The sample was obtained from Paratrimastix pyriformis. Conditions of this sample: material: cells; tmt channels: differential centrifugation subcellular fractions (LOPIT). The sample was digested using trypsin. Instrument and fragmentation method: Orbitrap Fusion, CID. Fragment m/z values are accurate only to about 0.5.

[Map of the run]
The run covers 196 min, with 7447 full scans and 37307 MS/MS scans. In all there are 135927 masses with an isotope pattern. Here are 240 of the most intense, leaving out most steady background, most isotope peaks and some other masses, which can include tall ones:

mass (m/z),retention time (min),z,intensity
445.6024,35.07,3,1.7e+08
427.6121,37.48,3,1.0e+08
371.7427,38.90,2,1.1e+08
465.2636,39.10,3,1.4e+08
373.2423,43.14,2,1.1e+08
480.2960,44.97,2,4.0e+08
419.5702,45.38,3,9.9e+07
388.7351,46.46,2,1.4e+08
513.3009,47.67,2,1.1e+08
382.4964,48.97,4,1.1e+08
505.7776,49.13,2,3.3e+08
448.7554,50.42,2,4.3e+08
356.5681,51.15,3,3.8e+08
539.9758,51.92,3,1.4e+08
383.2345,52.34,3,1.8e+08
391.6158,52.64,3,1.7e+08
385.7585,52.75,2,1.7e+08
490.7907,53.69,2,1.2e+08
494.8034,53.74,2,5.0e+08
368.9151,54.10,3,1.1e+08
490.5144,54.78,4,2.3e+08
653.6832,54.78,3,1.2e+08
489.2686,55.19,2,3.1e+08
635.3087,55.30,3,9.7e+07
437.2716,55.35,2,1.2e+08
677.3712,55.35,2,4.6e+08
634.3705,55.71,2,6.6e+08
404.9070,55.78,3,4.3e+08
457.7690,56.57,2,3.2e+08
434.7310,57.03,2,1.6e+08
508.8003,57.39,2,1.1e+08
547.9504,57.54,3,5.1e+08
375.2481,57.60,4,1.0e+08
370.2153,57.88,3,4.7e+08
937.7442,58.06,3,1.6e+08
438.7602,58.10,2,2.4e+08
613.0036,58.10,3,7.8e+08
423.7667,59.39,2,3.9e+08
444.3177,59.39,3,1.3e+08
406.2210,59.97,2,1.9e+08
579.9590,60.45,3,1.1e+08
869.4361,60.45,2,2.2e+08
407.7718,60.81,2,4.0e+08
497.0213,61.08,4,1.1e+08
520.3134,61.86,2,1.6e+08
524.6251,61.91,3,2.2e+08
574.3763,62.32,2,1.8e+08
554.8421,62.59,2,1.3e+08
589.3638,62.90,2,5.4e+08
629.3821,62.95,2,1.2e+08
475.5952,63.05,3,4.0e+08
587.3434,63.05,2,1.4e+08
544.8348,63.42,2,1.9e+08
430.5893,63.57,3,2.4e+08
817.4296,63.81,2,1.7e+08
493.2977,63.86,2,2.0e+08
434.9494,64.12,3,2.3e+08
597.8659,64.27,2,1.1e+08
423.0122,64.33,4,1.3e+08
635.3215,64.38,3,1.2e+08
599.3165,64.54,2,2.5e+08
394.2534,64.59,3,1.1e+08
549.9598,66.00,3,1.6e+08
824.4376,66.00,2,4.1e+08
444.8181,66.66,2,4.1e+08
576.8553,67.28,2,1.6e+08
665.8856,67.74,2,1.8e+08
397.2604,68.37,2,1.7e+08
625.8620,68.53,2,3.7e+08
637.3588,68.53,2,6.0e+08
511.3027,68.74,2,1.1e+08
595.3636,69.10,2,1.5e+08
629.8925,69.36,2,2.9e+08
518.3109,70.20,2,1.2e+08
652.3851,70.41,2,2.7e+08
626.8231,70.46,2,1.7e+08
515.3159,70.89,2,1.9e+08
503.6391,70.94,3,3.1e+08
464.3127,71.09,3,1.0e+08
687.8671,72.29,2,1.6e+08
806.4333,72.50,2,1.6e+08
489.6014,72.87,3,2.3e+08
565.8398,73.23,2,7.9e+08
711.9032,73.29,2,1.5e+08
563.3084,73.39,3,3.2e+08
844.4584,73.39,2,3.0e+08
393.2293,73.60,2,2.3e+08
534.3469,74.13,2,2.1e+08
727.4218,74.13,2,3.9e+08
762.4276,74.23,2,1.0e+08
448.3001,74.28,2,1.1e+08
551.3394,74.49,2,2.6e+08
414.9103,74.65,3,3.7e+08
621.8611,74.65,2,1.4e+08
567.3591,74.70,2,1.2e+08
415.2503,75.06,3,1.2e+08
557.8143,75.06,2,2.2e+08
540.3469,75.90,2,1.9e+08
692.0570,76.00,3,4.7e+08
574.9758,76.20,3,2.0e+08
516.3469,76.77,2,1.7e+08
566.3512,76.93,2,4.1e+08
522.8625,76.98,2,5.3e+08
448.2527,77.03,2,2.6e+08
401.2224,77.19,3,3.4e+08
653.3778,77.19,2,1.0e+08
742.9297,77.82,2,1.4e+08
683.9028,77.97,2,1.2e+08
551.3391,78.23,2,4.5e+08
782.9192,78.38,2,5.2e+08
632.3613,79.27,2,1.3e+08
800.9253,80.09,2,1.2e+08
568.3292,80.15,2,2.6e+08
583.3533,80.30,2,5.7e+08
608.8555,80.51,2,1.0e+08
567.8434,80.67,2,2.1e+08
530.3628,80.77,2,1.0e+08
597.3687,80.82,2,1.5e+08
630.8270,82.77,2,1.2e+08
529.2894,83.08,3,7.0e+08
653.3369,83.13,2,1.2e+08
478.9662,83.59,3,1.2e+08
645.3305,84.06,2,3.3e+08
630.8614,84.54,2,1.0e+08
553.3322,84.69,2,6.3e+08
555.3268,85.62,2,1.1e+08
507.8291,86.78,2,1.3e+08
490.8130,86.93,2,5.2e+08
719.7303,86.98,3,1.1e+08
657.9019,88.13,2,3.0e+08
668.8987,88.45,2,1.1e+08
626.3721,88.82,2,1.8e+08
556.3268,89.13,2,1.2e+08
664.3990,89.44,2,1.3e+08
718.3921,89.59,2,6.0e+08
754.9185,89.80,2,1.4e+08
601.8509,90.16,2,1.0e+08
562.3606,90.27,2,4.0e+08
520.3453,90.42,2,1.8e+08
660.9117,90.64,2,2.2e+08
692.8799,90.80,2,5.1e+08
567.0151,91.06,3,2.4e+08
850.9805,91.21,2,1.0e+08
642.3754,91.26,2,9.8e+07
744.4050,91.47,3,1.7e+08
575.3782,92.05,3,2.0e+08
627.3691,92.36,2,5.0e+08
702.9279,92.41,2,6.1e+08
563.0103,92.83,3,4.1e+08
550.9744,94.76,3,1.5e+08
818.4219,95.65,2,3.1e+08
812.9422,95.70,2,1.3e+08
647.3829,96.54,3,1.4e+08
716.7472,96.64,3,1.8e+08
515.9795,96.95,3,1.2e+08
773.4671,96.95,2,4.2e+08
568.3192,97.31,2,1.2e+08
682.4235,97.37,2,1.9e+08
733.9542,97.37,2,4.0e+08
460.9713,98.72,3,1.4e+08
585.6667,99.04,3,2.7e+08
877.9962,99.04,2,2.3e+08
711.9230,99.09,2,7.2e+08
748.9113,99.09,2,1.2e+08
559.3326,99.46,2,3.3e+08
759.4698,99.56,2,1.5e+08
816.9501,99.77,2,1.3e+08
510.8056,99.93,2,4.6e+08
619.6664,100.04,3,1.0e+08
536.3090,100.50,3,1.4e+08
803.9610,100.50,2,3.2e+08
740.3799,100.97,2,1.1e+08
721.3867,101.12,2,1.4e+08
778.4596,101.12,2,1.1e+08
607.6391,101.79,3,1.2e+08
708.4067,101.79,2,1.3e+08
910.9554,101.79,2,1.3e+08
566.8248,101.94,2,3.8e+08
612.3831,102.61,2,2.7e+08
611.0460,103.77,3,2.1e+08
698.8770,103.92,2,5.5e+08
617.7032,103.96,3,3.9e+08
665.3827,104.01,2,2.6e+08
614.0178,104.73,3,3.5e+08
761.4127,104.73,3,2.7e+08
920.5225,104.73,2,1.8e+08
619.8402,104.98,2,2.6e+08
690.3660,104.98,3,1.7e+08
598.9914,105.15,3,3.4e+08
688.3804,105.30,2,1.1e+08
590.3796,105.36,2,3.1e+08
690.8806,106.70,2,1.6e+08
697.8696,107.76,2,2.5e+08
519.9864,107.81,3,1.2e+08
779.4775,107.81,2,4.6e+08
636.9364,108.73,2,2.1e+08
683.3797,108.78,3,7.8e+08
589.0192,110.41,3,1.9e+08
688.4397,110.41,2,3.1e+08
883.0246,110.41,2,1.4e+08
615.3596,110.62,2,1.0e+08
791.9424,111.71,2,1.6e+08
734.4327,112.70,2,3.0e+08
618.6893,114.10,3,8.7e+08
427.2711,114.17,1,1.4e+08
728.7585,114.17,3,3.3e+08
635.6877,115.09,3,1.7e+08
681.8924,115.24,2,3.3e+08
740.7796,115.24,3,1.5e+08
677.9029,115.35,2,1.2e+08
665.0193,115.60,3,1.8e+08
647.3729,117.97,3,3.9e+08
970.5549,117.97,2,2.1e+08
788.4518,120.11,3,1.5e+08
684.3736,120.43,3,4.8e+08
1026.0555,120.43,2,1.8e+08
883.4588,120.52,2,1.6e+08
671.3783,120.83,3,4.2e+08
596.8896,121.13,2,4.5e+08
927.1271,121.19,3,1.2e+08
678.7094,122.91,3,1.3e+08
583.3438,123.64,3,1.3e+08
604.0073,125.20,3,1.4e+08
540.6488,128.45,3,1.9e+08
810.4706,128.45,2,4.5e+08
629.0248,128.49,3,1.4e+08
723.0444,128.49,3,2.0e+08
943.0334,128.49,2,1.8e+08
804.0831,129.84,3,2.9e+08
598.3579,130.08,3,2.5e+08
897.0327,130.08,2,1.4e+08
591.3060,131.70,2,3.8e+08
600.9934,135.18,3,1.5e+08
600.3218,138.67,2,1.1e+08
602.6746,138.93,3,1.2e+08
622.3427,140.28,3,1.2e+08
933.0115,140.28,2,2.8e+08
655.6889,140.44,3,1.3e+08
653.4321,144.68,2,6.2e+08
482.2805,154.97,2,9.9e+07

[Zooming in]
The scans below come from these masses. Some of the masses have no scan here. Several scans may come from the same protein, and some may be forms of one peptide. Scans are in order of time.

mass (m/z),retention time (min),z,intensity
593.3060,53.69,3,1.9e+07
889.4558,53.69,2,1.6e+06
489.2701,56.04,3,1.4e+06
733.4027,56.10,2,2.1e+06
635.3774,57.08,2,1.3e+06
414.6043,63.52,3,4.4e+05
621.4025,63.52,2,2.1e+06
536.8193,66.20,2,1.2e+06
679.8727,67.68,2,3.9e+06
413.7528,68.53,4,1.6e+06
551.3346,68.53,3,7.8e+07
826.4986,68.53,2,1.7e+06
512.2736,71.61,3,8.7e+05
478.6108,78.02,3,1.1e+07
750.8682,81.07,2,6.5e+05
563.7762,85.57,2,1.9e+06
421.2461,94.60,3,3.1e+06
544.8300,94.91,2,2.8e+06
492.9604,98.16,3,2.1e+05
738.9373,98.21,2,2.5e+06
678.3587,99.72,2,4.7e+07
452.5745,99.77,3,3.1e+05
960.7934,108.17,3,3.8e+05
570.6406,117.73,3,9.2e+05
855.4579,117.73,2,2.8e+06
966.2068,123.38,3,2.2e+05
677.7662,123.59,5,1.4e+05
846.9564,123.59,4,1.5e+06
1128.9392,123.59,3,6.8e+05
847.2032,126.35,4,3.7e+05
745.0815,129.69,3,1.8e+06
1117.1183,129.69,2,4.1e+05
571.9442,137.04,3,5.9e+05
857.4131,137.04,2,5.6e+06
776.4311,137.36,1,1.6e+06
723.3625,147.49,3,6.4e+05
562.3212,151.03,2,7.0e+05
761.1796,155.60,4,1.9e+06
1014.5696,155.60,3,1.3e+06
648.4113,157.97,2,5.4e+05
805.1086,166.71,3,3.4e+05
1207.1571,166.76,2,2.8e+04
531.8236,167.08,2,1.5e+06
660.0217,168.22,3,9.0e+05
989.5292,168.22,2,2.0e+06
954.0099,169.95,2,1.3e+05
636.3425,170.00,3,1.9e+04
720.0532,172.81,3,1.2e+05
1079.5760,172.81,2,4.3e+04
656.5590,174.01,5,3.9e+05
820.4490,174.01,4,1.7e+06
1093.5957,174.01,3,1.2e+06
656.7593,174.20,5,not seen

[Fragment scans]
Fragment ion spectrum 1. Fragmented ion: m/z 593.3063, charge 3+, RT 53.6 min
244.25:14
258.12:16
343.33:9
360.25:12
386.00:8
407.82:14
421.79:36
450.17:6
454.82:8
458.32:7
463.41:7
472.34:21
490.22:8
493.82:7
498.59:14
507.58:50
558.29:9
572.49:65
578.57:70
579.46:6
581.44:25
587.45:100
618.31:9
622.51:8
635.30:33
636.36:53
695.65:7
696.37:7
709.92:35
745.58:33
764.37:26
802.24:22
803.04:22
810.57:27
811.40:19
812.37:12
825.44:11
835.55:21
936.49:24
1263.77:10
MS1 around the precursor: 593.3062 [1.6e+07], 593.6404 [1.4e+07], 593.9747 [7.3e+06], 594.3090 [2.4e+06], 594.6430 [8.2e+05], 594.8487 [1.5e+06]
Peptide matches:
#1 [TMT6plex]-REPTETAEQFANR (prob. 99%)
Ion assignments:
- b2 2+, 258.12
- y3-NH3, 343.33
- y3, 360.25
- b5 2+, 421.79
- b6-H2O 2+, 463.41
- b6 2+, 472.34
- y4-NH3, 490.22
- y4 or b7 2+, 507.58
- b8 2+, 572.49
- prec-H2O 3+, 587.45
- y5-NH3, 618.31
- y5, 635.30
- b9 2+, 636.36
- b4-NH3, 696.37
- b10 2+, 709.92
- b11 2+, 745.58
- y6, 764.37
- b12 2+, 802.24
- b5-NH3, 825.44
- y7, 835.55
- y8, 936.49
- y11, 1263.77

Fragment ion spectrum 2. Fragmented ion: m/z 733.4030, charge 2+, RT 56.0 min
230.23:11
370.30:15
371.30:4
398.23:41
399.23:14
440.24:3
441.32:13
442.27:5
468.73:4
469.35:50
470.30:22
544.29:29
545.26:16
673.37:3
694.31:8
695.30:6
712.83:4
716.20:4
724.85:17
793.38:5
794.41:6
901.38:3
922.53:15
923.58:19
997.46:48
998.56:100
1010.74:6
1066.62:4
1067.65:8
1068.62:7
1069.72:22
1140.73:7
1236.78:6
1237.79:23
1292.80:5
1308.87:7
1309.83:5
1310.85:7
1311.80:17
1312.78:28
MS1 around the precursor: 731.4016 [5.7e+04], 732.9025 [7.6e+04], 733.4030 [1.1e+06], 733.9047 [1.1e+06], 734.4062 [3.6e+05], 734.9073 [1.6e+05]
Peptide matches:
#1 [TMT6plex]-PAAPGAVESGPGAR (prob. 90%)
Ion assignments:
- a2, 370.30
- b2, 398.23
- b2 isotope, 399.23
- y5-NH3, 440.24
- a3, 441.32
- b3, 469.35
- y6, 544.29
- y7, 673.37
- b6, 694.31
- b7, 793.38
- b8, 922.53
- y11, 997.46
- b10, 1066.62

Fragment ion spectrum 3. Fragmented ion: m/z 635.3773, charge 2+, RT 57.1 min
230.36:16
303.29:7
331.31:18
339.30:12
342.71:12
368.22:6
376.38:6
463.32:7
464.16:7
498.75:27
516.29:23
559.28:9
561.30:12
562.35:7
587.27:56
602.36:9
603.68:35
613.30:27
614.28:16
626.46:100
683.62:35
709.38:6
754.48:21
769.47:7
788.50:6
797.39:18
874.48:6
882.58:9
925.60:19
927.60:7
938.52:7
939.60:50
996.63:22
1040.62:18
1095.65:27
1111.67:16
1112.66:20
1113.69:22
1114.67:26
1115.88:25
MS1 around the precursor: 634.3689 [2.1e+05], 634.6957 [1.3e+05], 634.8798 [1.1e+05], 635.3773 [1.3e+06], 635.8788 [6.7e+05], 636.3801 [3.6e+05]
Peptide matches:
#1 [TMT6plex]-TGQAPIQAVR (prob. 99%)
Ion assignments:
- a1, 303.29
- b1, 331.31
- y6 2+, 342.71
- b3, 516.29
- a4, 559.28
- b4, 587.27
- prec-H2O 2+, 626.46
- y6, 683.62
- y7, 754.48
- a6, 769.47
- b6, 797.39
- y8, 882.58
- b7, 925.60
- y9, 939.60
- b8, 996.63
- b9, 1095.65

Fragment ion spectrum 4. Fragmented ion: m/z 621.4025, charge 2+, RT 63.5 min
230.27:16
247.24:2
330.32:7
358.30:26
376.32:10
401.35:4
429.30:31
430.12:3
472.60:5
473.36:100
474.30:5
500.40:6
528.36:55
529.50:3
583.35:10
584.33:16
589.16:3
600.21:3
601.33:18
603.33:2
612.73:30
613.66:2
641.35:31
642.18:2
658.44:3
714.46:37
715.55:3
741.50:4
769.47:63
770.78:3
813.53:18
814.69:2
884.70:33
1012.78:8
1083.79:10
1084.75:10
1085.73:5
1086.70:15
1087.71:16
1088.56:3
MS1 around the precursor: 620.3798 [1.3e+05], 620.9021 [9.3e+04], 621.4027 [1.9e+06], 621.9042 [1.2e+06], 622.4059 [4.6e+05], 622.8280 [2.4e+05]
Peptide matches:
#1 [TMT6plex]-QAVIQPK[TMT6plex] (prob. 99%)
Ion assignments:
- a1, 330.32
- b1, 358.30
- y1, 376.32
- a2, 401.35
- b2, 429.30
- b2 isotope, 430.12
- y2, 473.36
- y2 isotope, 474.30
- a3, 500.40
- b3, 528.36
- b3 isotope, 529.50
- y3-H2O, 583.35
- y3-NH3, 584.33
- y3, 601.33
- prec-H2O 2+, 612.73
- b4, 641.35
- b4 isotope, 642.18
- y4, 714.46
- y4 isotope, 715.55
- a5, 741.50
- b5, 769.47
- y5, 813.53
- y5 isotope, 814.69
- y6, 884.70

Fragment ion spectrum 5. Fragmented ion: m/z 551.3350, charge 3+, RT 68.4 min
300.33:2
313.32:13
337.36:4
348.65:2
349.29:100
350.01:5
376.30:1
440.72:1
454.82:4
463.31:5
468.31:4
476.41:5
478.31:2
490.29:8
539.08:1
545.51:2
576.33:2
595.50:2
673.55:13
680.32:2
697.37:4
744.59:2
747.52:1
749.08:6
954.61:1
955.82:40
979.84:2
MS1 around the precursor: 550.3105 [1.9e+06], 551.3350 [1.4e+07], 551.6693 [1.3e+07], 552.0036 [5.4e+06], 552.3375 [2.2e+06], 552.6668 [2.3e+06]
Peptide matches:
#1 [TMT6plex]-RVPDPNAPLSK[TMT6plex] (prob. 99%)
Ion assignments:
- y4 2+, 337.36
- b4 2+, 349.29
- y1, 376.30
- b6 2+, 454.82
- y2, 463.31
- b2-NH3, 468.31
- y7 2+, 478.31
- b7 2+, 490.29
- prec-H2O 3+, 545.51
- y3, 576.33
- y4, 673.55
- b4, 697.37
- y5, 744.59
- y7, 955.82
- b7, 979.84

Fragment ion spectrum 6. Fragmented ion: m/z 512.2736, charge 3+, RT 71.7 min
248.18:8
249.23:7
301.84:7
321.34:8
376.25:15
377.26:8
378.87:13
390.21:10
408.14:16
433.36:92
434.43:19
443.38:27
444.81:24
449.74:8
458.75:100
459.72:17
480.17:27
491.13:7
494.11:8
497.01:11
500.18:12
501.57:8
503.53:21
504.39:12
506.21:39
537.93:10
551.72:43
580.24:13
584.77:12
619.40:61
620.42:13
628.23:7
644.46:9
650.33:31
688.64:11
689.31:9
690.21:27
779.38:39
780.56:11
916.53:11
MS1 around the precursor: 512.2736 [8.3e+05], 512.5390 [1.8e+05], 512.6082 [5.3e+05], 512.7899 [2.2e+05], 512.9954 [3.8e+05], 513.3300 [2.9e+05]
Peptide matches:
#1 [TMT6plex]-FSGEEHWGK[TMT6plex] (prob. 95%)
Ion assignments:
- y1, 376.25
- b1, 377.26
- y4 2+, 378.87
- b5 2+, 390.21
- y2, 433.36
- y2 isotope, 434.43
- y5 2+, 443.38
- b6-H2O 2+, 449.74
- b6 2+, 458.75
- prec-H2O 3+, 506.21
- b7 2+, 551.72
- b8 2+ or y8 2+, 580.24
- y3, 619.40
- y3 isotope, 620.42
- b4, 650.33
- b5, 779.38
- b5 isotope, 780.56
- b6, 916.53

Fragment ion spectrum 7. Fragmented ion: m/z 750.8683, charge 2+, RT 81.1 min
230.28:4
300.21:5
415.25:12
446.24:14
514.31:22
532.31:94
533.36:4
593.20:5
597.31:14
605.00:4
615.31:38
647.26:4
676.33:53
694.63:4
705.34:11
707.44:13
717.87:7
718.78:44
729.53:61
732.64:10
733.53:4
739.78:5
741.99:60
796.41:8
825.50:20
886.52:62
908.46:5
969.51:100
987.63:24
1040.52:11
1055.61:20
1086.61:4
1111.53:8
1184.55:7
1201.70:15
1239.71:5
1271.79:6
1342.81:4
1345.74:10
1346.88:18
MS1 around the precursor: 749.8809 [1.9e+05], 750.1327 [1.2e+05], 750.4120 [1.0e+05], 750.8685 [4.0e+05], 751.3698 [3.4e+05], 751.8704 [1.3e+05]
Peptide matches:
#1 [TMT6plex]-SEFNFDAAQSR (prob. 99%)
Ion assignments:
- b2, 446.24
- y5-H2O, 514.31
- y5, 532.31
- y5 isotope, 533.36
- y6, 647.26
- b4, 707.44
- prec-H2O 2+, 741.99
- y8, 908.46
- b6, 969.51
- b7, 1040.52
- y9, 1055.61
- b8, 1111.53
- y10, 1184.55
- b9, 1239.71

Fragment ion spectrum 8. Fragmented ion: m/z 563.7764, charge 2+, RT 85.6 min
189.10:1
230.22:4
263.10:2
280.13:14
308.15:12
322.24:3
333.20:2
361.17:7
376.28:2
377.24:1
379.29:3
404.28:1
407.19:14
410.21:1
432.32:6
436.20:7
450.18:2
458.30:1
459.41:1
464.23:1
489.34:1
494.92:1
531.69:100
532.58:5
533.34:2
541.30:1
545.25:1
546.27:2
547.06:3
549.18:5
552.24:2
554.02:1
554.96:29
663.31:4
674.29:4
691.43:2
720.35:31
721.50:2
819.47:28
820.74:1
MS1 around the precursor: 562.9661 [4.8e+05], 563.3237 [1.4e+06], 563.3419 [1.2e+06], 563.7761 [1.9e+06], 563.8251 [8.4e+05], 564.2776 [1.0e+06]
Peptide matches:
#1 C[Carbamidomethyl]FVGNLNFR (prob. 99%)
Ion assignments:
- a2, 280.13
- b2, 308.15
- y2, 322.24
- a3, 379.29
- b3, 407.19
- y3, 436.20
- b4, 464.23
- y4, 549.18
- prec-H2O 2+, 554.96
- b6-NH3, 674.29
- y6, 720.35
- y6 isotope, 721.50
- y7, 819.47

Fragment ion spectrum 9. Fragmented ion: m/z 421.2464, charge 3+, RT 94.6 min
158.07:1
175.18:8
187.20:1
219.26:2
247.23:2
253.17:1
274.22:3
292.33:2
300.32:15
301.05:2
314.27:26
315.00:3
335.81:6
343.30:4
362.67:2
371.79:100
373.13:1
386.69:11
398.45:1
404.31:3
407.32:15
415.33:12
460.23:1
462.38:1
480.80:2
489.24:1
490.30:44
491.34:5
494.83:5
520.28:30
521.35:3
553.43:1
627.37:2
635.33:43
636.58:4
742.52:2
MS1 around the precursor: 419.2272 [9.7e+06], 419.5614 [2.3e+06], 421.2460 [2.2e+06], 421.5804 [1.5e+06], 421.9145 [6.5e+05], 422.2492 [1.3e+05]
Peptide matches:
#1 [TMT6plex]-LFHDVFVR (prob. 99%)
Ion assignments:
- y1, 175.18
- y2, 274.22
- b3 2+, 314.27
- b1, 343.30
- b4-H2O 2+, 362.67
- b4 2+, 371.79
- y6 2+, 386.69
- y3-NH3, 404.31
- prec-H2O 3+, 415.33
- b2, 490.30
- b2 isotope, 491.34
- b6 2+, 494.83
- y4, 520.28
- y4 isotope, 521.35
- b3, 627.37
- y5, 635.33

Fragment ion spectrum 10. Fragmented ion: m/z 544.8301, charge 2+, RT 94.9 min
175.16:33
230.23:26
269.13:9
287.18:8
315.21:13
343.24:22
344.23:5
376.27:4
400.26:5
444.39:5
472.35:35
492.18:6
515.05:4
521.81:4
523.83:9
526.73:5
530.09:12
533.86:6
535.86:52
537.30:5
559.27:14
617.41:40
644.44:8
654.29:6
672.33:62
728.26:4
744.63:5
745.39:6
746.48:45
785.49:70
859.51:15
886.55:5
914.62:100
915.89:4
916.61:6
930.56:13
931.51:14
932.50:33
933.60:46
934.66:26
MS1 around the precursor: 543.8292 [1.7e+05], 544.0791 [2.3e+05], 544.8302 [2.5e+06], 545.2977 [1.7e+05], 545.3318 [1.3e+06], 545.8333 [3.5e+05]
Peptide matches:
#1 [TMT6plex]-IESLIER (prob. 95%)
Ion assignments:
- y1, 175.16
- y2-NH3, 287.18
- a1, 315.21
- b1, 343.24
- y3-NH3, 400.26
- a2, 444.39
- b2, 472.35
- y4, 530.09
- prec-H2O 2+, 535.86
- b3, 559.27
- y5, 617.41
- a4, 644.44
- b4-H2O, 654.29
- b4, 672.33
- y6-H2O, 728.26
- y6, 746.48
- b5, 785.49
- a6, 886.55
- b6, 914.62

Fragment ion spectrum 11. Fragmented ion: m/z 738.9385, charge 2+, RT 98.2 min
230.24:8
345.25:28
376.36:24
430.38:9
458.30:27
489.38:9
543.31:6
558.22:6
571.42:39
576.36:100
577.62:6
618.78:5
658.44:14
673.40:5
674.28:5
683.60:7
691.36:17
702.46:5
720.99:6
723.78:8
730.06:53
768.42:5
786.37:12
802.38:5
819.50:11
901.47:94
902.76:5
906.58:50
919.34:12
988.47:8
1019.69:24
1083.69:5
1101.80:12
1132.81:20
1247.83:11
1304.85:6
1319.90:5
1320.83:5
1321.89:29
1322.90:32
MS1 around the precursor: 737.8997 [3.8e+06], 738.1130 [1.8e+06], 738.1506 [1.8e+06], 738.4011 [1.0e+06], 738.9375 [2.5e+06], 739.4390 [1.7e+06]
Peptide matches:
#1 [TMT6plex]-DLLSQDSLK[TMT6plex] (prob. 99%)
Ion assignments:
- b1, 345.25
- y1, 376.36
- a2, 430.38
- b2, 458.30
- y2, 489.38
- a3, 543.31
- b3, 571.42
- y3, 576.36
- b4, 658.44
- y4-H2O, 673.40
- y4-NH3, 674.28
- y4, 691.36
- prec-H2O 2+, 730.06
- b5-H2O, 768.42
- b5, 786.37
- y5-NH3, 802.38
- y5, 819.50
- b6, 901.47
- y6, 906.58
- b7, 988.47
- y7, 1019.69
- b8-H2O, 1083.69
- b8, 1101.80
- y8, 1132.81

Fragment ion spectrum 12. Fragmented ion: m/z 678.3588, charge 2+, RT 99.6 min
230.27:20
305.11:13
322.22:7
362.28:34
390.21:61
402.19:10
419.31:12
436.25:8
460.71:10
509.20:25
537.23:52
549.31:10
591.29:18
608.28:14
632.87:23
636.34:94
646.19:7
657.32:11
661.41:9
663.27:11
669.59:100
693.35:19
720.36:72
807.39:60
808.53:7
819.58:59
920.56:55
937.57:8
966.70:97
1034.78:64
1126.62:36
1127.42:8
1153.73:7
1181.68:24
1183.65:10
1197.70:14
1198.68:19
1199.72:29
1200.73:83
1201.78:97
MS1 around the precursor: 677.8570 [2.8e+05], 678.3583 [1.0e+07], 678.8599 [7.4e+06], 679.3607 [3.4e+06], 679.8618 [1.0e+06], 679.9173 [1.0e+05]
Relative to scan 8, this peptide measures about 229.16 Da heavier. The peaks in common include that scan's y2, y3, y4, y6 and y7. Shifted by that mass: scan 8's b2 to 537.23, b3 to 636.34, b4 to 693.35.
Peptide matches:
#1 [TMT6plex]-C[Carbamidomethyl]FVGNLNFR (prob. 99%)
Ion assignments:
- y2-NH3, 305.11
- y2, 322.22
- a1, 362.28
- b1, 390.21
- y3-NH3, 419.31
- y3, 436.25
- a2, 509.20
- b2, 537.23
- y4, 549.31
- a3, 608.28
- b3, 636.34
- y5-NH3, 646.19
- y5, 663.27
- prec-H2O 2+, 669.59
- b4, 693.35
- y6, 720.36
- b5, 807.39
- b5 isotope, 808.53
- y7, 819.58
- b6, 920.56
- y8, 966.70
- b7, 1034.78
- a8, 1153.73
- b8, 1181.68

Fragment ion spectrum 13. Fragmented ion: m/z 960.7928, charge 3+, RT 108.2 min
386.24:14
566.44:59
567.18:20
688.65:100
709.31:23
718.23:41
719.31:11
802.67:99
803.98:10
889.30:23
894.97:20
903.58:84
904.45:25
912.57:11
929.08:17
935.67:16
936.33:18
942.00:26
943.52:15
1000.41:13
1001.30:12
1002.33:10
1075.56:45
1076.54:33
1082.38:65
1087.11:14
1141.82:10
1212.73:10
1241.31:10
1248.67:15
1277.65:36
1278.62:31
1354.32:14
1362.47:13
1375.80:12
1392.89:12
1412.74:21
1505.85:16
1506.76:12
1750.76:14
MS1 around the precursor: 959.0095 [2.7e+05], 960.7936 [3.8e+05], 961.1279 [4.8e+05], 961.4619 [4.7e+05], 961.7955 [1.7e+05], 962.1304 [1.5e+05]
Peptide matches:
#1 [TMT6plex]-RPPEPPLDEDLDSDWGNPYGPER (prob. 90%)
Ion assignments:
- b1, 386.24
- b8 2+, 566.44
- b10 2+, 688.65
- b4, 709.31
- y6, 718.23
- y6 isotope, 719.31
- b12 2+, 802.67
- y8, 889.30
- b6 or b14 2+, 903.58
- y9, 1075.56
- y9 isotope, 1076.54
- b17 2+, 1082.38
- y11, 1277.65
- y11 isotope, 1278.62
- b10, 1375.80
- y13, 1505.85
- y13 isotope, 1506.76

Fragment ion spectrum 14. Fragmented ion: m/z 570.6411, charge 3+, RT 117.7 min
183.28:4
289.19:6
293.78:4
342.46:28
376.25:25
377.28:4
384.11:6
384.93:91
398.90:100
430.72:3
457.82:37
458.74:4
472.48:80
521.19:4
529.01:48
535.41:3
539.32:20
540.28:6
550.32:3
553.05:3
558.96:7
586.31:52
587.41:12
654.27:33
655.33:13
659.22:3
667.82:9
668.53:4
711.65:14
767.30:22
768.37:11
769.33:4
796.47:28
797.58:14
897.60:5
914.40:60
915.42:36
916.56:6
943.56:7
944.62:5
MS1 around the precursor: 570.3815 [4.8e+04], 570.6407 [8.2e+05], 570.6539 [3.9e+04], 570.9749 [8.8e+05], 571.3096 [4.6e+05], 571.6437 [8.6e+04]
Peptide matches:
#1 [TMT6plex]-EINPIFIDYSNR (prob. 99%)
Ion assignments:
- y2, 289.19
- b4 2+, 342.46
- y3, 376.25
- y3 isotope, 377.28
- y6 2+, 384.11
- b5 2+, 398.90
- y7 2+, 457.82
- b6 2+, 472.48
- y4-H2O, 521.19
- b7 2+, 529.01
- y4, 539.32
- y4 isotope, 540.28
- b3 or b8 2+, 586.31
- y5, 654.27
- y5 isotope, 655.33
- b10 2+, 711.65
- y6, 767.30
- b5, 796.47
- b5 isotope, 797.58
- y7, 914.40
- y7 isotope, 915.42
- b6, 943.56
- b6 isotope, 944.62

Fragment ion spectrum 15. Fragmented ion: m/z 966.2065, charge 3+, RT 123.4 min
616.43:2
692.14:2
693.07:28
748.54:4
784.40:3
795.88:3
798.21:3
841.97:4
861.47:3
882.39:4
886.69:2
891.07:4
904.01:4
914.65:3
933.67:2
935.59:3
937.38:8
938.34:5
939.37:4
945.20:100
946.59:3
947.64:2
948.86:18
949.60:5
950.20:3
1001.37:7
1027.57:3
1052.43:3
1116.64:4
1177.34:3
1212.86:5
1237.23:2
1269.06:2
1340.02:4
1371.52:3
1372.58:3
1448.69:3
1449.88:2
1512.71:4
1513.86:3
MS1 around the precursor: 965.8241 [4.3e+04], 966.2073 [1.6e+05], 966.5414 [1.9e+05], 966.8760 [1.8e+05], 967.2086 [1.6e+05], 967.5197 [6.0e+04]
Peptide matches: no peptide assigned

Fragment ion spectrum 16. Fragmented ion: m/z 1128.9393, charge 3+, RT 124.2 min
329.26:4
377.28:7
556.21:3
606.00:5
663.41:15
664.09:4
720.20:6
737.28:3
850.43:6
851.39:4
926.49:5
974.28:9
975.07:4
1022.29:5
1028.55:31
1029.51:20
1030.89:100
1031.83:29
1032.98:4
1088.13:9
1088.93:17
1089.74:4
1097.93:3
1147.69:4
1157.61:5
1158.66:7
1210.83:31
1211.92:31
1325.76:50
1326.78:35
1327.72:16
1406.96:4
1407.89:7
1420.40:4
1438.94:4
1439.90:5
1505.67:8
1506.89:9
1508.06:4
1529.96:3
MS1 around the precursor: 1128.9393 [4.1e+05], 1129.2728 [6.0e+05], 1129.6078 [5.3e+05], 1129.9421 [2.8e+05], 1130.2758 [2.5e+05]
Peptide matches:
#1 [TMT6plex]-FPPQVQGQVPVVQGQQLPAEPQQQFAGPR (prob. 90%)
Ion assignments:
- y3, 329.26
- b1, 377.28
- y12 2+, 663.41
- y13 2+, 720.20
- b6, 926.49
- b16 2+, 974.28
- y9, 1028.55
- y9 isotope, 1029.51
- b17 2+, 1030.89
- y20 2+, 1088.13
- y10, 1157.61
- b9, 1210.83
- y12, 1325.76
- y12 isotope, 1326.78
- b11, 1406.96
- y26 2+, 1407.89
- y13, 1438.94
- b12, 1505.67

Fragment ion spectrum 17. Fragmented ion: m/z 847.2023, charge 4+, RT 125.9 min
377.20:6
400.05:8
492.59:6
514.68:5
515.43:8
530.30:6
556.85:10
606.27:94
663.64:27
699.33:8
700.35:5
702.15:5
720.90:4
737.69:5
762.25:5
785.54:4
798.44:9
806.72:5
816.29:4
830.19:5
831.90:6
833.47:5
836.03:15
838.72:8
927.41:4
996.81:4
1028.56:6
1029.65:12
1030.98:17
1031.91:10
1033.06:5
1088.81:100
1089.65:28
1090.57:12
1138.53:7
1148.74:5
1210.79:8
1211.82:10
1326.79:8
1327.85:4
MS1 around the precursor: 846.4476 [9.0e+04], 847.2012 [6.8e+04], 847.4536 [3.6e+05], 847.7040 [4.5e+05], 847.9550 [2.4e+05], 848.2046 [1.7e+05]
Peptide matches:
#1 [TMT6plex]-FPPQVQ[Deamidated]GQVPVVQGQQLPAEPQQQFAGPR (prob. 45%)
#2 [TMT6plex]-FPPQ[Deamidated]VQGQVPVVQGQQLPAEPQQQFAGPR (prob. 10%)
#3 [TMT6plex]-FPPQVQGQ[Deamidated]VPVVQGQQLPAEPQQQFAGPR (prob. 10%)
#4 [TMT6plex]-FPPQVQGQVPVVQGQQ[Deamidated]LPAEPQQQFAGPR (prob. 5%)
Ion assignments (first sequence):
- b1, 377.20
- y4, 400.05
- y9 2+, 514.68
- y5-NH3, 530.30
- b8 2+, 556.85
- b9 2+, 606.27
- y12 2+, 663.64
- b4, 699.33
- b5, 798.44
- b6, 927.41
- y9, 1028.56
- b9, 1211.82

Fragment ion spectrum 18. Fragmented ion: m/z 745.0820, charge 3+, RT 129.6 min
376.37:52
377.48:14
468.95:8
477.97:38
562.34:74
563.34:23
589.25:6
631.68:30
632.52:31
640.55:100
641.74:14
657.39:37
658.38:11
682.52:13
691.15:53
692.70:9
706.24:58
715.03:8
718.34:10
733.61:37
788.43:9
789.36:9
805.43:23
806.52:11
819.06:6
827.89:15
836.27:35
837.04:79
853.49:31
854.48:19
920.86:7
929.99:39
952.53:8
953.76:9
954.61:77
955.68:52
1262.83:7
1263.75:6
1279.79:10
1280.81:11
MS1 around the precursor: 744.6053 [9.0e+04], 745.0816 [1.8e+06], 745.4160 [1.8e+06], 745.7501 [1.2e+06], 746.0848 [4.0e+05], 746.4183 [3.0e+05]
Peptide matches:
#1 [TMT6plex]-LVGGTPVTPETFNEWK[TMT6plex] (prob. 99%)
Ion assignments:
- y1, 376.37
- y1 isotope, 377.48
- b8-H2O 2+, 468.95
- b8 2+, 477.97
- y2, 562.34
- y2 isotope, 563.34
- b11-H2O 2+, 632.52
- y8 2+, 640.55
- b5, 657.39
- b5 isotope, 658.38
- y9 2+, 691.15
- b12 2+, 715.03
- y4-NH3, 788.43
- y11 2+, 789.36
- y4, 805.43
- y4 isotope, 806.52
- b14-H2O 2+ or b14-NH3 2+, 827.89
- b14 2+, 836.27
- b7, 853.49
- b7 isotope, 854.48
- y5, 952.53
- b8, 954.61
- b8 isotope, 955.68

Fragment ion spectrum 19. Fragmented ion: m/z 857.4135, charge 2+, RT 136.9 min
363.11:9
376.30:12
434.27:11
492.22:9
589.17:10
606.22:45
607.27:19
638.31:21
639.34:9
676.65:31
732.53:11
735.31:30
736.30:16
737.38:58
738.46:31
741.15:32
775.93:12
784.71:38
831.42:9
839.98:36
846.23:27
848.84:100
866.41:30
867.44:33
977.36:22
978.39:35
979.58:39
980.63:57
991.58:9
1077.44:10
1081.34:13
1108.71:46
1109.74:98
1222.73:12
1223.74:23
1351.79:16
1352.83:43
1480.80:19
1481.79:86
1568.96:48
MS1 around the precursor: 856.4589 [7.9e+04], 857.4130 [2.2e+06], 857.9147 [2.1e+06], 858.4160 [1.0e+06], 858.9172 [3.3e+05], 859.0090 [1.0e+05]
Peptide matches:
#1 [TMT6plex]-GFGFVELENEESQ (prob. 99%)
Ion assignments:
- y3, 363.11
- b2, 434.27
- y4, 492.22
- y5-NH3, 589.17
- y5, 606.22
- y5 isotope, 607.27
- b4, 638.31
- b4 isotope, 639.34
- y6, 735.31
- y6 isotope, 736.30
- b5, 737.38
- b5 isotope, 738.46
- y7-NH3, 831.42
- prec-H2O 2+, 848.84
- b6, 866.41
- y8, 977.36
- b7, 979.58
- b8, 1108.71
- b9, 1222.73
- y10, 1223.74
- b10, 1351.79
- b11, 1480.80

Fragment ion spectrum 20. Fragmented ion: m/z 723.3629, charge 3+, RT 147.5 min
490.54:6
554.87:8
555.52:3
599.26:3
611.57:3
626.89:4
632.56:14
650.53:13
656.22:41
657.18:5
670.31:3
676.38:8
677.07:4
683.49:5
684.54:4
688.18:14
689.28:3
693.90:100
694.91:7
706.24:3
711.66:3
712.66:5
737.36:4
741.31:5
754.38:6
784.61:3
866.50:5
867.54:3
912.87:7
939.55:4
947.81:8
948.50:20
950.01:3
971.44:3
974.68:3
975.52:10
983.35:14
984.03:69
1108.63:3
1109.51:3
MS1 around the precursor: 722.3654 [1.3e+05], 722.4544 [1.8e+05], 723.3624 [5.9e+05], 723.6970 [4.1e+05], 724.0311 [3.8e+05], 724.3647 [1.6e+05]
Relative to scan 19, this peptide measures about 454.25 Da heavier. The peaks in common include scan 19's b5, b6 and b8.
Peptide matches:
#1 [TMT6plex]-GFGFVELENEESQQAAIA (prob. 60%)
Ion assignments:
- b8 2+, 554.87
- y7-H2O, 670.31
- b10 2+, 676.38
- y7, 688.18
- y7 isotope, 689.28
- b5, 737.36
- b6, 866.50
- b6 isotope, 867.54
- b16 2+, 983.35
- b8, 1108.63
- b8 isotope, 1109.51

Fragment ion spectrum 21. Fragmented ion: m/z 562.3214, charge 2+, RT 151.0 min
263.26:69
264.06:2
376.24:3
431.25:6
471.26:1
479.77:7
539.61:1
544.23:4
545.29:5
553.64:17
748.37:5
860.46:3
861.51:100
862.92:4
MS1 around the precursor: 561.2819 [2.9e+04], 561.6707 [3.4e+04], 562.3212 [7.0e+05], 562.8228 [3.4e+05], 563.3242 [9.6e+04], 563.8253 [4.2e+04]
Peptide matches:
#1 [TMT6plex]-VFASNLPF (prob. 75%)
Ion assignments:
- y2, 263.26
- y3, 376.24
- prec-H2O 2+, 553.64
- b5, 748.37
- b6, 861.51

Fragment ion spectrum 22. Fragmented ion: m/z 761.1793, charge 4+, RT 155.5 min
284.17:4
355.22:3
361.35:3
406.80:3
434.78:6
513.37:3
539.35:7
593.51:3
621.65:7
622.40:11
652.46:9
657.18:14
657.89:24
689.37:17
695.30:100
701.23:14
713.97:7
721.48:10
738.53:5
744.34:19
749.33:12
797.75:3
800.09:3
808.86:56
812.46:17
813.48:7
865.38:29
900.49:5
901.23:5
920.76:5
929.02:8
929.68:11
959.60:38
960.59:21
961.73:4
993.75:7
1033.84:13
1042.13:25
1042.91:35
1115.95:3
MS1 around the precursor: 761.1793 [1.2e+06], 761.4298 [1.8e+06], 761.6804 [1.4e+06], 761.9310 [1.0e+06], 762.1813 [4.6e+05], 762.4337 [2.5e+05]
Peptide matches:
#1 [TMT6plex]-VPILC[Carbamidomethyl]FPEGALTNGEQALLLYHK[TMT6plex] (prob. 99%)
Ion assignments:
- y2, 513.37
- b3, 539.35
- b4, 652.46
- y17-H2O 3+ or y17-NH3 3+, 689.37
- y17 3+, 695.30
- y10 2+, 701.23
- b11 2+, 713.97
- y18 3+, 744.34
- y11-H2O 2+ or y11-NH3 2+, 749.33
- y19 3+, 797.75
- y12 2+, 808.86
- b5, 812.46
- b5 isotope, 813.48
- y13 2+, 865.38
- y14 2+, 900.49
- y15 2+, 929.02
- b6, 959.60
- b6 isotope, 960.59
- y16 2+, 993.75
- y17 2+, 1042.13
- y18 2+, 1115.95

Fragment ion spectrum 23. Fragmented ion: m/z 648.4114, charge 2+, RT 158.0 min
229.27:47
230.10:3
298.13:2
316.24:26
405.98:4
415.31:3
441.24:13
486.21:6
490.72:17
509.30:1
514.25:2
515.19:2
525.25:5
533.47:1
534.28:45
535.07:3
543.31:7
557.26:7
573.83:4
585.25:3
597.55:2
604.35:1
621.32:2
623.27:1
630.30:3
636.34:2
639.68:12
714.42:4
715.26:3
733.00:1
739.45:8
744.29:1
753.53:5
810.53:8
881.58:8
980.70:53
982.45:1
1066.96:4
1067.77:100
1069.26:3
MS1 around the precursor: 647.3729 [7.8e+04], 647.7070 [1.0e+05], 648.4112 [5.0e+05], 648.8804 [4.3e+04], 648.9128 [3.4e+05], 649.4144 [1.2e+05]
Peptide matches:
#1 [TMT6plex]-SLLPVAAVSPL (prob. 99%)
Ion assignments:
- y2, 229.27
- y3-H2O, 298.13
- y3, 316.24
- y4, 415.31
- y5, 486.21
- b3-H2O, 525.25
- b3, 543.31
- y6, 557.26
- prec-H2O 2+, 639.68
- b5, 739.45
- y8, 753.53
- b6, 810.53
- b7, 881.58
- b8, 980.70
- b9, 1067.77

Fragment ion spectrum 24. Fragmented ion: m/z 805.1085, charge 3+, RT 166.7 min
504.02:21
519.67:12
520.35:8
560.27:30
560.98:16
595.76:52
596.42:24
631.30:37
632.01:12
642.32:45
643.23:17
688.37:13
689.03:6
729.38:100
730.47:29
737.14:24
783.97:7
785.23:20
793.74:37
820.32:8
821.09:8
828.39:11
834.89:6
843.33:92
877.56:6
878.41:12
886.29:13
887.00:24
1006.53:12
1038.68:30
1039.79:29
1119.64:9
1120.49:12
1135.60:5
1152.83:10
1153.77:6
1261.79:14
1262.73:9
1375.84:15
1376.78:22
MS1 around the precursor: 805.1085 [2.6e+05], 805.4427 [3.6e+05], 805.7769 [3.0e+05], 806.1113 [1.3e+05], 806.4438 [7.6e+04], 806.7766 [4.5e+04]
Peptide matches:
#1 [TMT6plex]-SAGVFEWLAANPLVSPELQR (prob. 90%)
Ion assignments:
- b7 2+, 504.02
- b10 2+, 631.30
- y5, 642.32
- y5 isotope, 643.23
- b11 2+, 688.37
- y6, 729.38
- y6 isotope, 730.47
- b12 2+, 737.14
- b13 2+, 793.74
- b6, 820.32
- y7, 828.39
- b14 2+, 843.33
- b15-H2O 2+, 877.56
- b7, 1006.53
- y9, 1038.68
- b8, 1119.64
- b19 2+, 1120.49
- y10-NH3, 1135.60
- y10, 1152.83
- y10 isotope, 1153.77
- b10, 1261.79
- b10 isotope, 1262.73
- b11, 1375.84

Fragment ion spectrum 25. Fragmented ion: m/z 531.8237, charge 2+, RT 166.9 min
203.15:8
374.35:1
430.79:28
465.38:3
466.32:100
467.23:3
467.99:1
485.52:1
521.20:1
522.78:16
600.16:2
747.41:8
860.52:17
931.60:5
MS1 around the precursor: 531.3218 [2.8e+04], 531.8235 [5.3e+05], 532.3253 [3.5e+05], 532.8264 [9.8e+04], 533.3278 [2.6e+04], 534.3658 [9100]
Peptide matches:
#1 [TMT6plex]-LAADFLAL (prob. 99%)
Ion assignments:
- y2, 203.15
- prec-H2O 2+, 522.78
- b4, 600.16
- b5, 747.41
- b6, 860.52
- b7, 931.60

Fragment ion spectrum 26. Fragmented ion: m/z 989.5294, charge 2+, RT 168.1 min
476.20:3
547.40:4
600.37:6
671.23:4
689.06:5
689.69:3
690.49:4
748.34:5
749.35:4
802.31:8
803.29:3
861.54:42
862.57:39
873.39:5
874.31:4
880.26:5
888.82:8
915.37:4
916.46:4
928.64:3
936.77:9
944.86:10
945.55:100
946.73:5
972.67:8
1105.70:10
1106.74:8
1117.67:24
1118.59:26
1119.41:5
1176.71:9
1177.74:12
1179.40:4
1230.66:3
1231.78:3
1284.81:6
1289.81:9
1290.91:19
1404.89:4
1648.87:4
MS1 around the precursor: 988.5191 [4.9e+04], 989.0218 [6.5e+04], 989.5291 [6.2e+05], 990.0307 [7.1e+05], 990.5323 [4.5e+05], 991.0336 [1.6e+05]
Peptide matches:
#1 [TMT6plex]-VFASNLPFALNDEQLA (prob. 90%)
Ion assignments:
- b2, 476.20
- b3, 547.40
- y6-H2O, 671.23
- b5, 748.34
- y7, 802.31
- y7 isotope, 803.29
- b6, 861.54
- y8, 873.39
- b8, 1105.70
- b8 isotope, 1106.74
- y10, 1117.67
- b9, 1176.71
- y11, 1230.66
- y11 isotope, 1231.78
- b10, 1289.81

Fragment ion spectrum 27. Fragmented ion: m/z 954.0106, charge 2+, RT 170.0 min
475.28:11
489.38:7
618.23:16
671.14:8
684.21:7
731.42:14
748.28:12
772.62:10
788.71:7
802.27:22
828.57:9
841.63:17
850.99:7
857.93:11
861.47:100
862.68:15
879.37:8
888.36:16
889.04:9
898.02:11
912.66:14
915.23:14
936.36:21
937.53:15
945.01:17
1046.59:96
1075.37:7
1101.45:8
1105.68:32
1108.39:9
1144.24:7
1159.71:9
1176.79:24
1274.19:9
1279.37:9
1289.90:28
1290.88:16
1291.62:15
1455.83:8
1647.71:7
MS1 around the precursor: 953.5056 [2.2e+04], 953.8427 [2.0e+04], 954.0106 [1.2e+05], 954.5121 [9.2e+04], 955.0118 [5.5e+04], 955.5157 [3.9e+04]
Against scan 26, the neutral mass is about 71.04 Da lighter. The peaks in common include that scan's b5, b6, b8, b9 and b10. Moved by the same mass: that scan's y8 to 802.27 (y7 here), y10 to 1046.59 (y9 here).
Peptide matches:
#1 [TMT6plex]-VFASNLPFALNDEQL (prob. 90%)
Ion assignments:
- y5, 618.23
- y6 or b5-NH3, 731.42
- b5, 748.28
- y7, 802.27
- b6, 861.47
- prec-H2O 2+, 945.01
- y9, 1046.59
- b8, 1105.68
- y10 or b9-NH3, 1159.71
- b9, 1176.79
- b10, 1289.90
- b10 isotope, 1290.88
- b13, 1647.71

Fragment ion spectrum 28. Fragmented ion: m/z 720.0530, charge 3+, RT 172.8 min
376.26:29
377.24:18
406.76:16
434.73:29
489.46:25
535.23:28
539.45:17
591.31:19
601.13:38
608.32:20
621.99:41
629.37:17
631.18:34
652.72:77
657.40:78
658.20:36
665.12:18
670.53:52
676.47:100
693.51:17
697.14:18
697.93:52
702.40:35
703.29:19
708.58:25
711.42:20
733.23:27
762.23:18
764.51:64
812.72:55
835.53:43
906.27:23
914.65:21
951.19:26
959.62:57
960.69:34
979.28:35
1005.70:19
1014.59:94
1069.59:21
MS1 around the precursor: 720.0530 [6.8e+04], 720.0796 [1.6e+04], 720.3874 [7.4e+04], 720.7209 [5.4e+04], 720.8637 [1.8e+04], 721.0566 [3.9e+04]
Against scan 22, this peptide measures about 883.55 Da lighter. Recurring here: that scan's b3, b4 and b6.
Peptide matches:
#1 [TMT6plex]-VPILC[Carbamidomethyl]FPEGALTNGEQAL (prob. 90%)
Ion assignments:
- b3, 539.45
- b9 2+, 621.99
- y6, 631.18
- b4, 652.72
- b10 2+, 657.40
- b12 2+, 764.51
- b5 or b13-H2O 2+, 812.72
- b15 2+, 914.65
- b6, 959.62
- b6 isotope, 960.69

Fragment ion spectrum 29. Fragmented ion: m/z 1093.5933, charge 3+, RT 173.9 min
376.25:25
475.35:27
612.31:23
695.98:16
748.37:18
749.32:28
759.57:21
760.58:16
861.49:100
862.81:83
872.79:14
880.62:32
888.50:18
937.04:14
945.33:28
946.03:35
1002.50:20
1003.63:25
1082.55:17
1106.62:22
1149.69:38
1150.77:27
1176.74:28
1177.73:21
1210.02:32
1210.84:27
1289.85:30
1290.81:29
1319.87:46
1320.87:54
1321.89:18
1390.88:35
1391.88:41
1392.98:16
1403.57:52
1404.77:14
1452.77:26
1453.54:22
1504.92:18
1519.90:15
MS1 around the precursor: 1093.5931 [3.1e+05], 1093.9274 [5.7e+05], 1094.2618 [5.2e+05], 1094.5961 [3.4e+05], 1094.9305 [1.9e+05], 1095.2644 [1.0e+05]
Relative to scan 26, this peptide measures about 1300.71 Da heavier. The peaks in common include that scan's b5, b6, b9 and b10.
Peptide matches:
#1 [TMT6plex]-VFASNLPFALNDEQLAGLFNEFHVK[TMT6plex] (prob. 99%)
Ion assignments:
- y1, 376.25
- y2, 475.35
- y3, 612.31
- y10 2+ or y16-H2O 3+, 695.98
- b5, 748.37
- y4, 759.57
- b6, 861.49
- y5, 888.50
- b15 2+, 945.33
- y6, 1002.50
- y7, 1149.69
- y7 isotope, 1150.77
- b9, 1176.74
- b9 isotope, 1177.73
- y19 2+, 1210.02
- b10, 1289.85
- b10 isotope, 1290.81
- y9, 1319.87
- y10, 1390.88
- b11, 1403.57

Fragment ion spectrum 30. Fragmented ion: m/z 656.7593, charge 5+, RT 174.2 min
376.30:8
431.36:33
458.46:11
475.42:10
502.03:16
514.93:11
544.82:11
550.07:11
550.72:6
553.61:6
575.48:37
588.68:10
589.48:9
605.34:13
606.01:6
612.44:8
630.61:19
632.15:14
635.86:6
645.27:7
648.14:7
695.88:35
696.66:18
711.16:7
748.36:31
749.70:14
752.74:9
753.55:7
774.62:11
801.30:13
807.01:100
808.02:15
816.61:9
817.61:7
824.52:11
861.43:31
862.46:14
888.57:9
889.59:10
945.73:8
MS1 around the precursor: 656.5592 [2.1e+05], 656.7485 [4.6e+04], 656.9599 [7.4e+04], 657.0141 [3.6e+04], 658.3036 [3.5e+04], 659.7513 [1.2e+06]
Peptide matches:
#1 [TMT6plex]-VFASNLPFALNDEQLAGLFNEFHVK[TMT6plex] with an M+1 precursor (prob. 98%)
Ion assignments:
- y1, 376.30
- b6 2+, 431.36
- y2, 475.42
- y6 2+, 502.03
- y12 3+, 544.82
- y7 2+, 575.48
- y3, 612.44
- y10 2+ or y16-H2O 3+, 695.88
- b5, 748.36
- y18 3+, 774.62
- y19 3+, 807.01
- y12 2+, 816.61
- b13 2+, 824.52
- b6, 861.43
- b6 isotope, 862.46
- y5 or b14 2+, 888.57

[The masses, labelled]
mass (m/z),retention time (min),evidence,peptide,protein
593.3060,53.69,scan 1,[TMT6plex]-REPTETAEQFANR,Ancient ubiquitous protein 1 (A0ABQ8U8M9)
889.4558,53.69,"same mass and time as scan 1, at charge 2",[TMT6plex]-REPTETAEQFANR,Ancient ubiquitous protein 1 (A0ABQ8U8M9)
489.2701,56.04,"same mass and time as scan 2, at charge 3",[TMT6plex]-PAAPGAVESGPGAR,UPF0769 protein C21orf59 (A0ABQ8UFH2)
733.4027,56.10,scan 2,[TMT6plex]-PAAPGAVESGPGAR,UPF0769 protein C21orf59 (A0ABQ8UFH2)
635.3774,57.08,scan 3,[TMT6plex]-TGQAPIQAVR,UPF0769 protein C21orf59 (A0ABQ8UFH2)
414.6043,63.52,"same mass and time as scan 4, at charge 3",[TMT6plex]-QAVIQPK[TMT6plex],Translation machinery-associated protein 46 (A0ABQ8UT89)
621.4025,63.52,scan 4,[TMT6plex]-QAVIQPK[TMT6plex],Translation machinery-associated protein 46 (A0ABQ8UT89)
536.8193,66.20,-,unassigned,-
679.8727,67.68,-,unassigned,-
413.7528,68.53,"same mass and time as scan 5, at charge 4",[TMT6plex]-RVPDPNAPLSK[TMT6plex],Single-stranded TG1-3 DNA-binding protein (A0ABQ8UKZ5)
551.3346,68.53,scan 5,[TMT6plex]-RVPDPNAPLSK[TMT6plex],Single-stranded TG1-3 DNA-binding protein (A0ABQ8UKZ5)
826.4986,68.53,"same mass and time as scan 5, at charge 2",[TMT6plex]-RVPDPNAPLSK[TMT6plex],Single-stranded TG1-3 DNA-binding protein (A0ABQ8UKZ5)
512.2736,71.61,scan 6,[TMT6plex]-FSGEEHWGK[TMT6plex],non-specific serine/threonine protein kinase (A0ABQ8UTM3)
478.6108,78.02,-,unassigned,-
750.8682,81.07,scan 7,[TMT6plex]-SEFNFDAAQSR,Eukaryotic translation initiation factor 3 subunit E (A0ABQ8UM88)
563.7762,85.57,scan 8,C[Carbamidomethyl]FVGNLNFR,Single-stranded TG1-3 DNA-binding protein (A0ABQ8UKZ5)
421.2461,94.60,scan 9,[TMT6plex]-LFHDVFVR,non-specific serine/threonine protein kinase (A0ABQ8UTM3)
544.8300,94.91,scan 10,[TMT6plex]-IESLIER,Eukaryotic translation initiation factor 3 subunit E (A0ABQ8UM88)
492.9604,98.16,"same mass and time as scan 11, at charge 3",[TMT6plex]-DLLSQDSLK[TMT6plex],Eukaryotic translation initiation factor 3 subunit E (A0ABQ8UM88)
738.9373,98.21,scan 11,[TMT6plex]-DLLSQDSLK[TMT6plex],Eukaryotic translation initiation factor 3 subunit E (A0ABQ8UM88)
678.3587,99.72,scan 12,[TMT6plex]-C[Carbamidomethyl]FVGNLNFR,Single-stranded TG1-3 DNA-binding protein (A0ABQ8UKZ5)
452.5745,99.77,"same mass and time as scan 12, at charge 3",[TMT6plex]-C[Carbamidomethyl]FVGNLNFR,Single-stranded TG1-3 DNA-binding protein (A0ABQ8UKZ5)
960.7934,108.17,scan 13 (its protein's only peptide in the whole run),[TMT6plex]-RPPEPPLDEDLDSDWGNPYGPER,Uncharacterized protein (A0ABQ8UNG0) (rests on one peptide)
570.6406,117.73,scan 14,[TMT6plex]-EINPIFIDYSNR,Ancient ubiquitous protein 1 (A0ABQ8U8M9)
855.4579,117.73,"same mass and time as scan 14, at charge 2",[TMT6plex]-EINPIFIDYSNR,Ancient ubiquitous protein 1 (A0ABQ8U8M9)
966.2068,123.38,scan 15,unassigned,-
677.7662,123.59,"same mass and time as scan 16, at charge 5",[TMT6plex]-FPPQVQGQVPVVQGQQLPAEPQQQFAGPR,Single-stranded TG1-3 DNA-binding protein (A0ABQ8UKZ5)
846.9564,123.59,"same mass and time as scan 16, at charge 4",[TMT6plex]-FPPQVQGQVPVVQGQQLPAEPQQQFAGPR,Single-stranded TG1-3 DNA-binding protein (A0ABQ8UKZ5)
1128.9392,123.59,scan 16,[TMT6plex]-FPPQVQGQVPVVQGQQLPAEPQQQFAGPR,Single-stranded TG1-3 DNA-binding protein (A0ABQ8UKZ5)
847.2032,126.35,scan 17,[TMT6plex]-FPPQVQ[Deamidated]GQVPVVQGQQLPAEPQQQFAGPR (only a guess),"Single-stranded TG1-3 DNA-binding protein (A0ABQ8UKZ5), if the peptide is right"
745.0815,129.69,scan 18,[TMT6plex]-LVGGTPVTPETFNEWK[TMT6plex],Translation machinery-associated protein 46 (A0ABQ8UT89)
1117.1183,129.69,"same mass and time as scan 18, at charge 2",[TMT6plex]-LVGGTPVTPETFNEWK[TMT6plex],Translation machinery-associated protein 46 (A0ABQ8UT89)
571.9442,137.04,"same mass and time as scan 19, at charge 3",[TMT6plex]-GFGFVELENEESQ,Single-stranded TG1-3 DNA-binding protein (A0ABQ8UKZ5)
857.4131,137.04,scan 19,[TMT6plex]-GFGFVELENEESQ,Single-stranded TG1-3 DNA-binding protein (A0ABQ8UKZ5)
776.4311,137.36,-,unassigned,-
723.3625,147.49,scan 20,[TMT6plex]-GFGFVELENEESQQAAIA (uncertain),"Single-stranded TG1-3 DNA-binding protein (A0ABQ8UKZ5), if the peptide is right"
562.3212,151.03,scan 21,[TMT6plex]-VFASNLPF (uncertain),"Single-stranded TG1-3 DNA-binding protein (A0ABQ8UKZ5), if the peptide is right"
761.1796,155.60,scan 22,[TMT6plex]-VPILC[Carbamidomethyl]FPEGALTNGEQALLLYHK[TMT6plex],Ancient ubiquitous protein 1 (A0ABQ8U8M9)
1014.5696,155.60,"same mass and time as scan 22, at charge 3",[TMT6plex]-VPILC[Carbamidomethyl]FPEGALTNGEQALLLYHK[TMT6plex],Ancient ubiquitous protein 1 (A0ABQ8U8M9)
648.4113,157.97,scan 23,[TMT6plex]-SLLPVAAVSPL,Ancient ubiquitous protein 1 (A0ABQ8U8M9)
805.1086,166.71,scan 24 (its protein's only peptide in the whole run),[TMT6plex]-SAGVFEWLAANPLVSPELQR,BRO1-like domain (A0ABQ8UWQ6) (rests on one peptide)
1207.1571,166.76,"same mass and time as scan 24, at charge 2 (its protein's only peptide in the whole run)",[TMT6plex]-SAGVFEWLAANPLVSPELQR,BRO1-like domain (A0ABQ8UWQ6) (rests on one peptide)
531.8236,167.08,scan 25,[TMT6plex]-LAADFLAL,Eukaryotic translation initiation factor 3 subunit E (A0ABQ8UM88)
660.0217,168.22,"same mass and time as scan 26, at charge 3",[TMT6plex]-VFASNLPFALNDEQLA,Single-stranded TG1-3 DNA-binding protein (A0ABQ8UKZ5)
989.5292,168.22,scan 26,[TMT6plex]-VFASNLPFALNDEQLA,Single-stranded TG1-3 DNA-binding protein (A0ABQ8UKZ5)
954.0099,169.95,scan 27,[TMT6plex]-VFASNLPFALNDEQL,Single-stranded TG1-3 DNA-binding protein (A0ABQ8UKZ5)
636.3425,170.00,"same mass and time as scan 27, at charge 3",[TMT6plex]-VFASNLPFALNDEQL,Single-stranded TG1-3 DNA-binding protein (A0ABQ8UKZ5)
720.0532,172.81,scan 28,[TMT6plex]-VPILC[Carbamidomethyl]FPEGALTNGEQAL,Ancient ubiquitous protein 1 (A0ABQ8U8M9)
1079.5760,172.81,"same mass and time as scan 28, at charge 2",[TMT6plex]-VPILC[Carbamidomethyl]FPEGALTNGEQAL,Ancient ubiquitous protein 1 (A0ABQ8U8M9)
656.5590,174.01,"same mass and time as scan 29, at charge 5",[TMT6plex]-VFASNLPFALNDEQLAGLFNEFHVK[TMT6plex],Single-stranded TG1-3 DNA-binding protein (A0ABQ8UKZ5)
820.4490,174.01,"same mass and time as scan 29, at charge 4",[TMT6plex]-VFASNLPFALNDEQLAGLFNEFHVK[TMT6plex],Single-stranded TG1-3 DNA-binding protein (A0ABQ8UKZ5)
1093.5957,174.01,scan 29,[TMT6plex]-VFASNLPFALNDEQLAGLFNEFHVK[TMT6plex],Single-stranded TG1-3 DNA-binding protein (A0ABQ8UKZ5)
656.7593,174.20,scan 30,[TMT6plex]-VFASNLPFALNDEQLAGLFNEFHVK[TMT6plex] with an M+1 precursor,Single-stranded TG1-3 DNA-binding protein (A0ABQ8UKZ5)

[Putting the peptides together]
- Scans 1, 14, 22, 23 and 28: 5 peptides of Ancient ubiquitous protein 1 (PAPYR_10514, A0ABQ8U8M9). These scans cover residues 117-127, 141-152, 170-192 and 250-262 of its 350 residues.
- Scans 2 and 3: 2 peptides of UPF0769 protein C21orf59 (PAPYR_7799, A0ABQ8UFH2). These scans cover residues 337-350 and 471-480 of its 657 residues.
- Scans 4 and 18: 2 peptides of Translation machinery-associated protein 46 (PAPYR_2783, A0ABQ8UT89). These scans cover residues 86-92 and 241-256 of its 359 residues.
- Scans 5, 8, 12, 16, 19, 26, 27, 29 and 30: 7 peptides of Single-stranded TG1-3 DNA-binding protein (PAPYR_3937, A0ABQ8UKZ5). These scans cover residues 5-13, 106-134, 154-164, 167-191 and 205-217 of its 274 residues. Scans 17, 20 and 21 may belong here too.
- Scans 6 and 9: 2 peptides of non-specific serine/threonine protein kinase (PAPYR_1119, A0ABQ8UTM3). These scans cover residues 305-312 and 726-734 of its 1114 residues.
- Scans 7, 10, 11 and 25: 4 peptides of Eukaryotic translation initiation factor 3 subunit E (PAPYR_4895, A0ABQ8UM88). These scans cover residues 94-102, 142-149, 332-342 and 1212-1218 of its 1235 residues.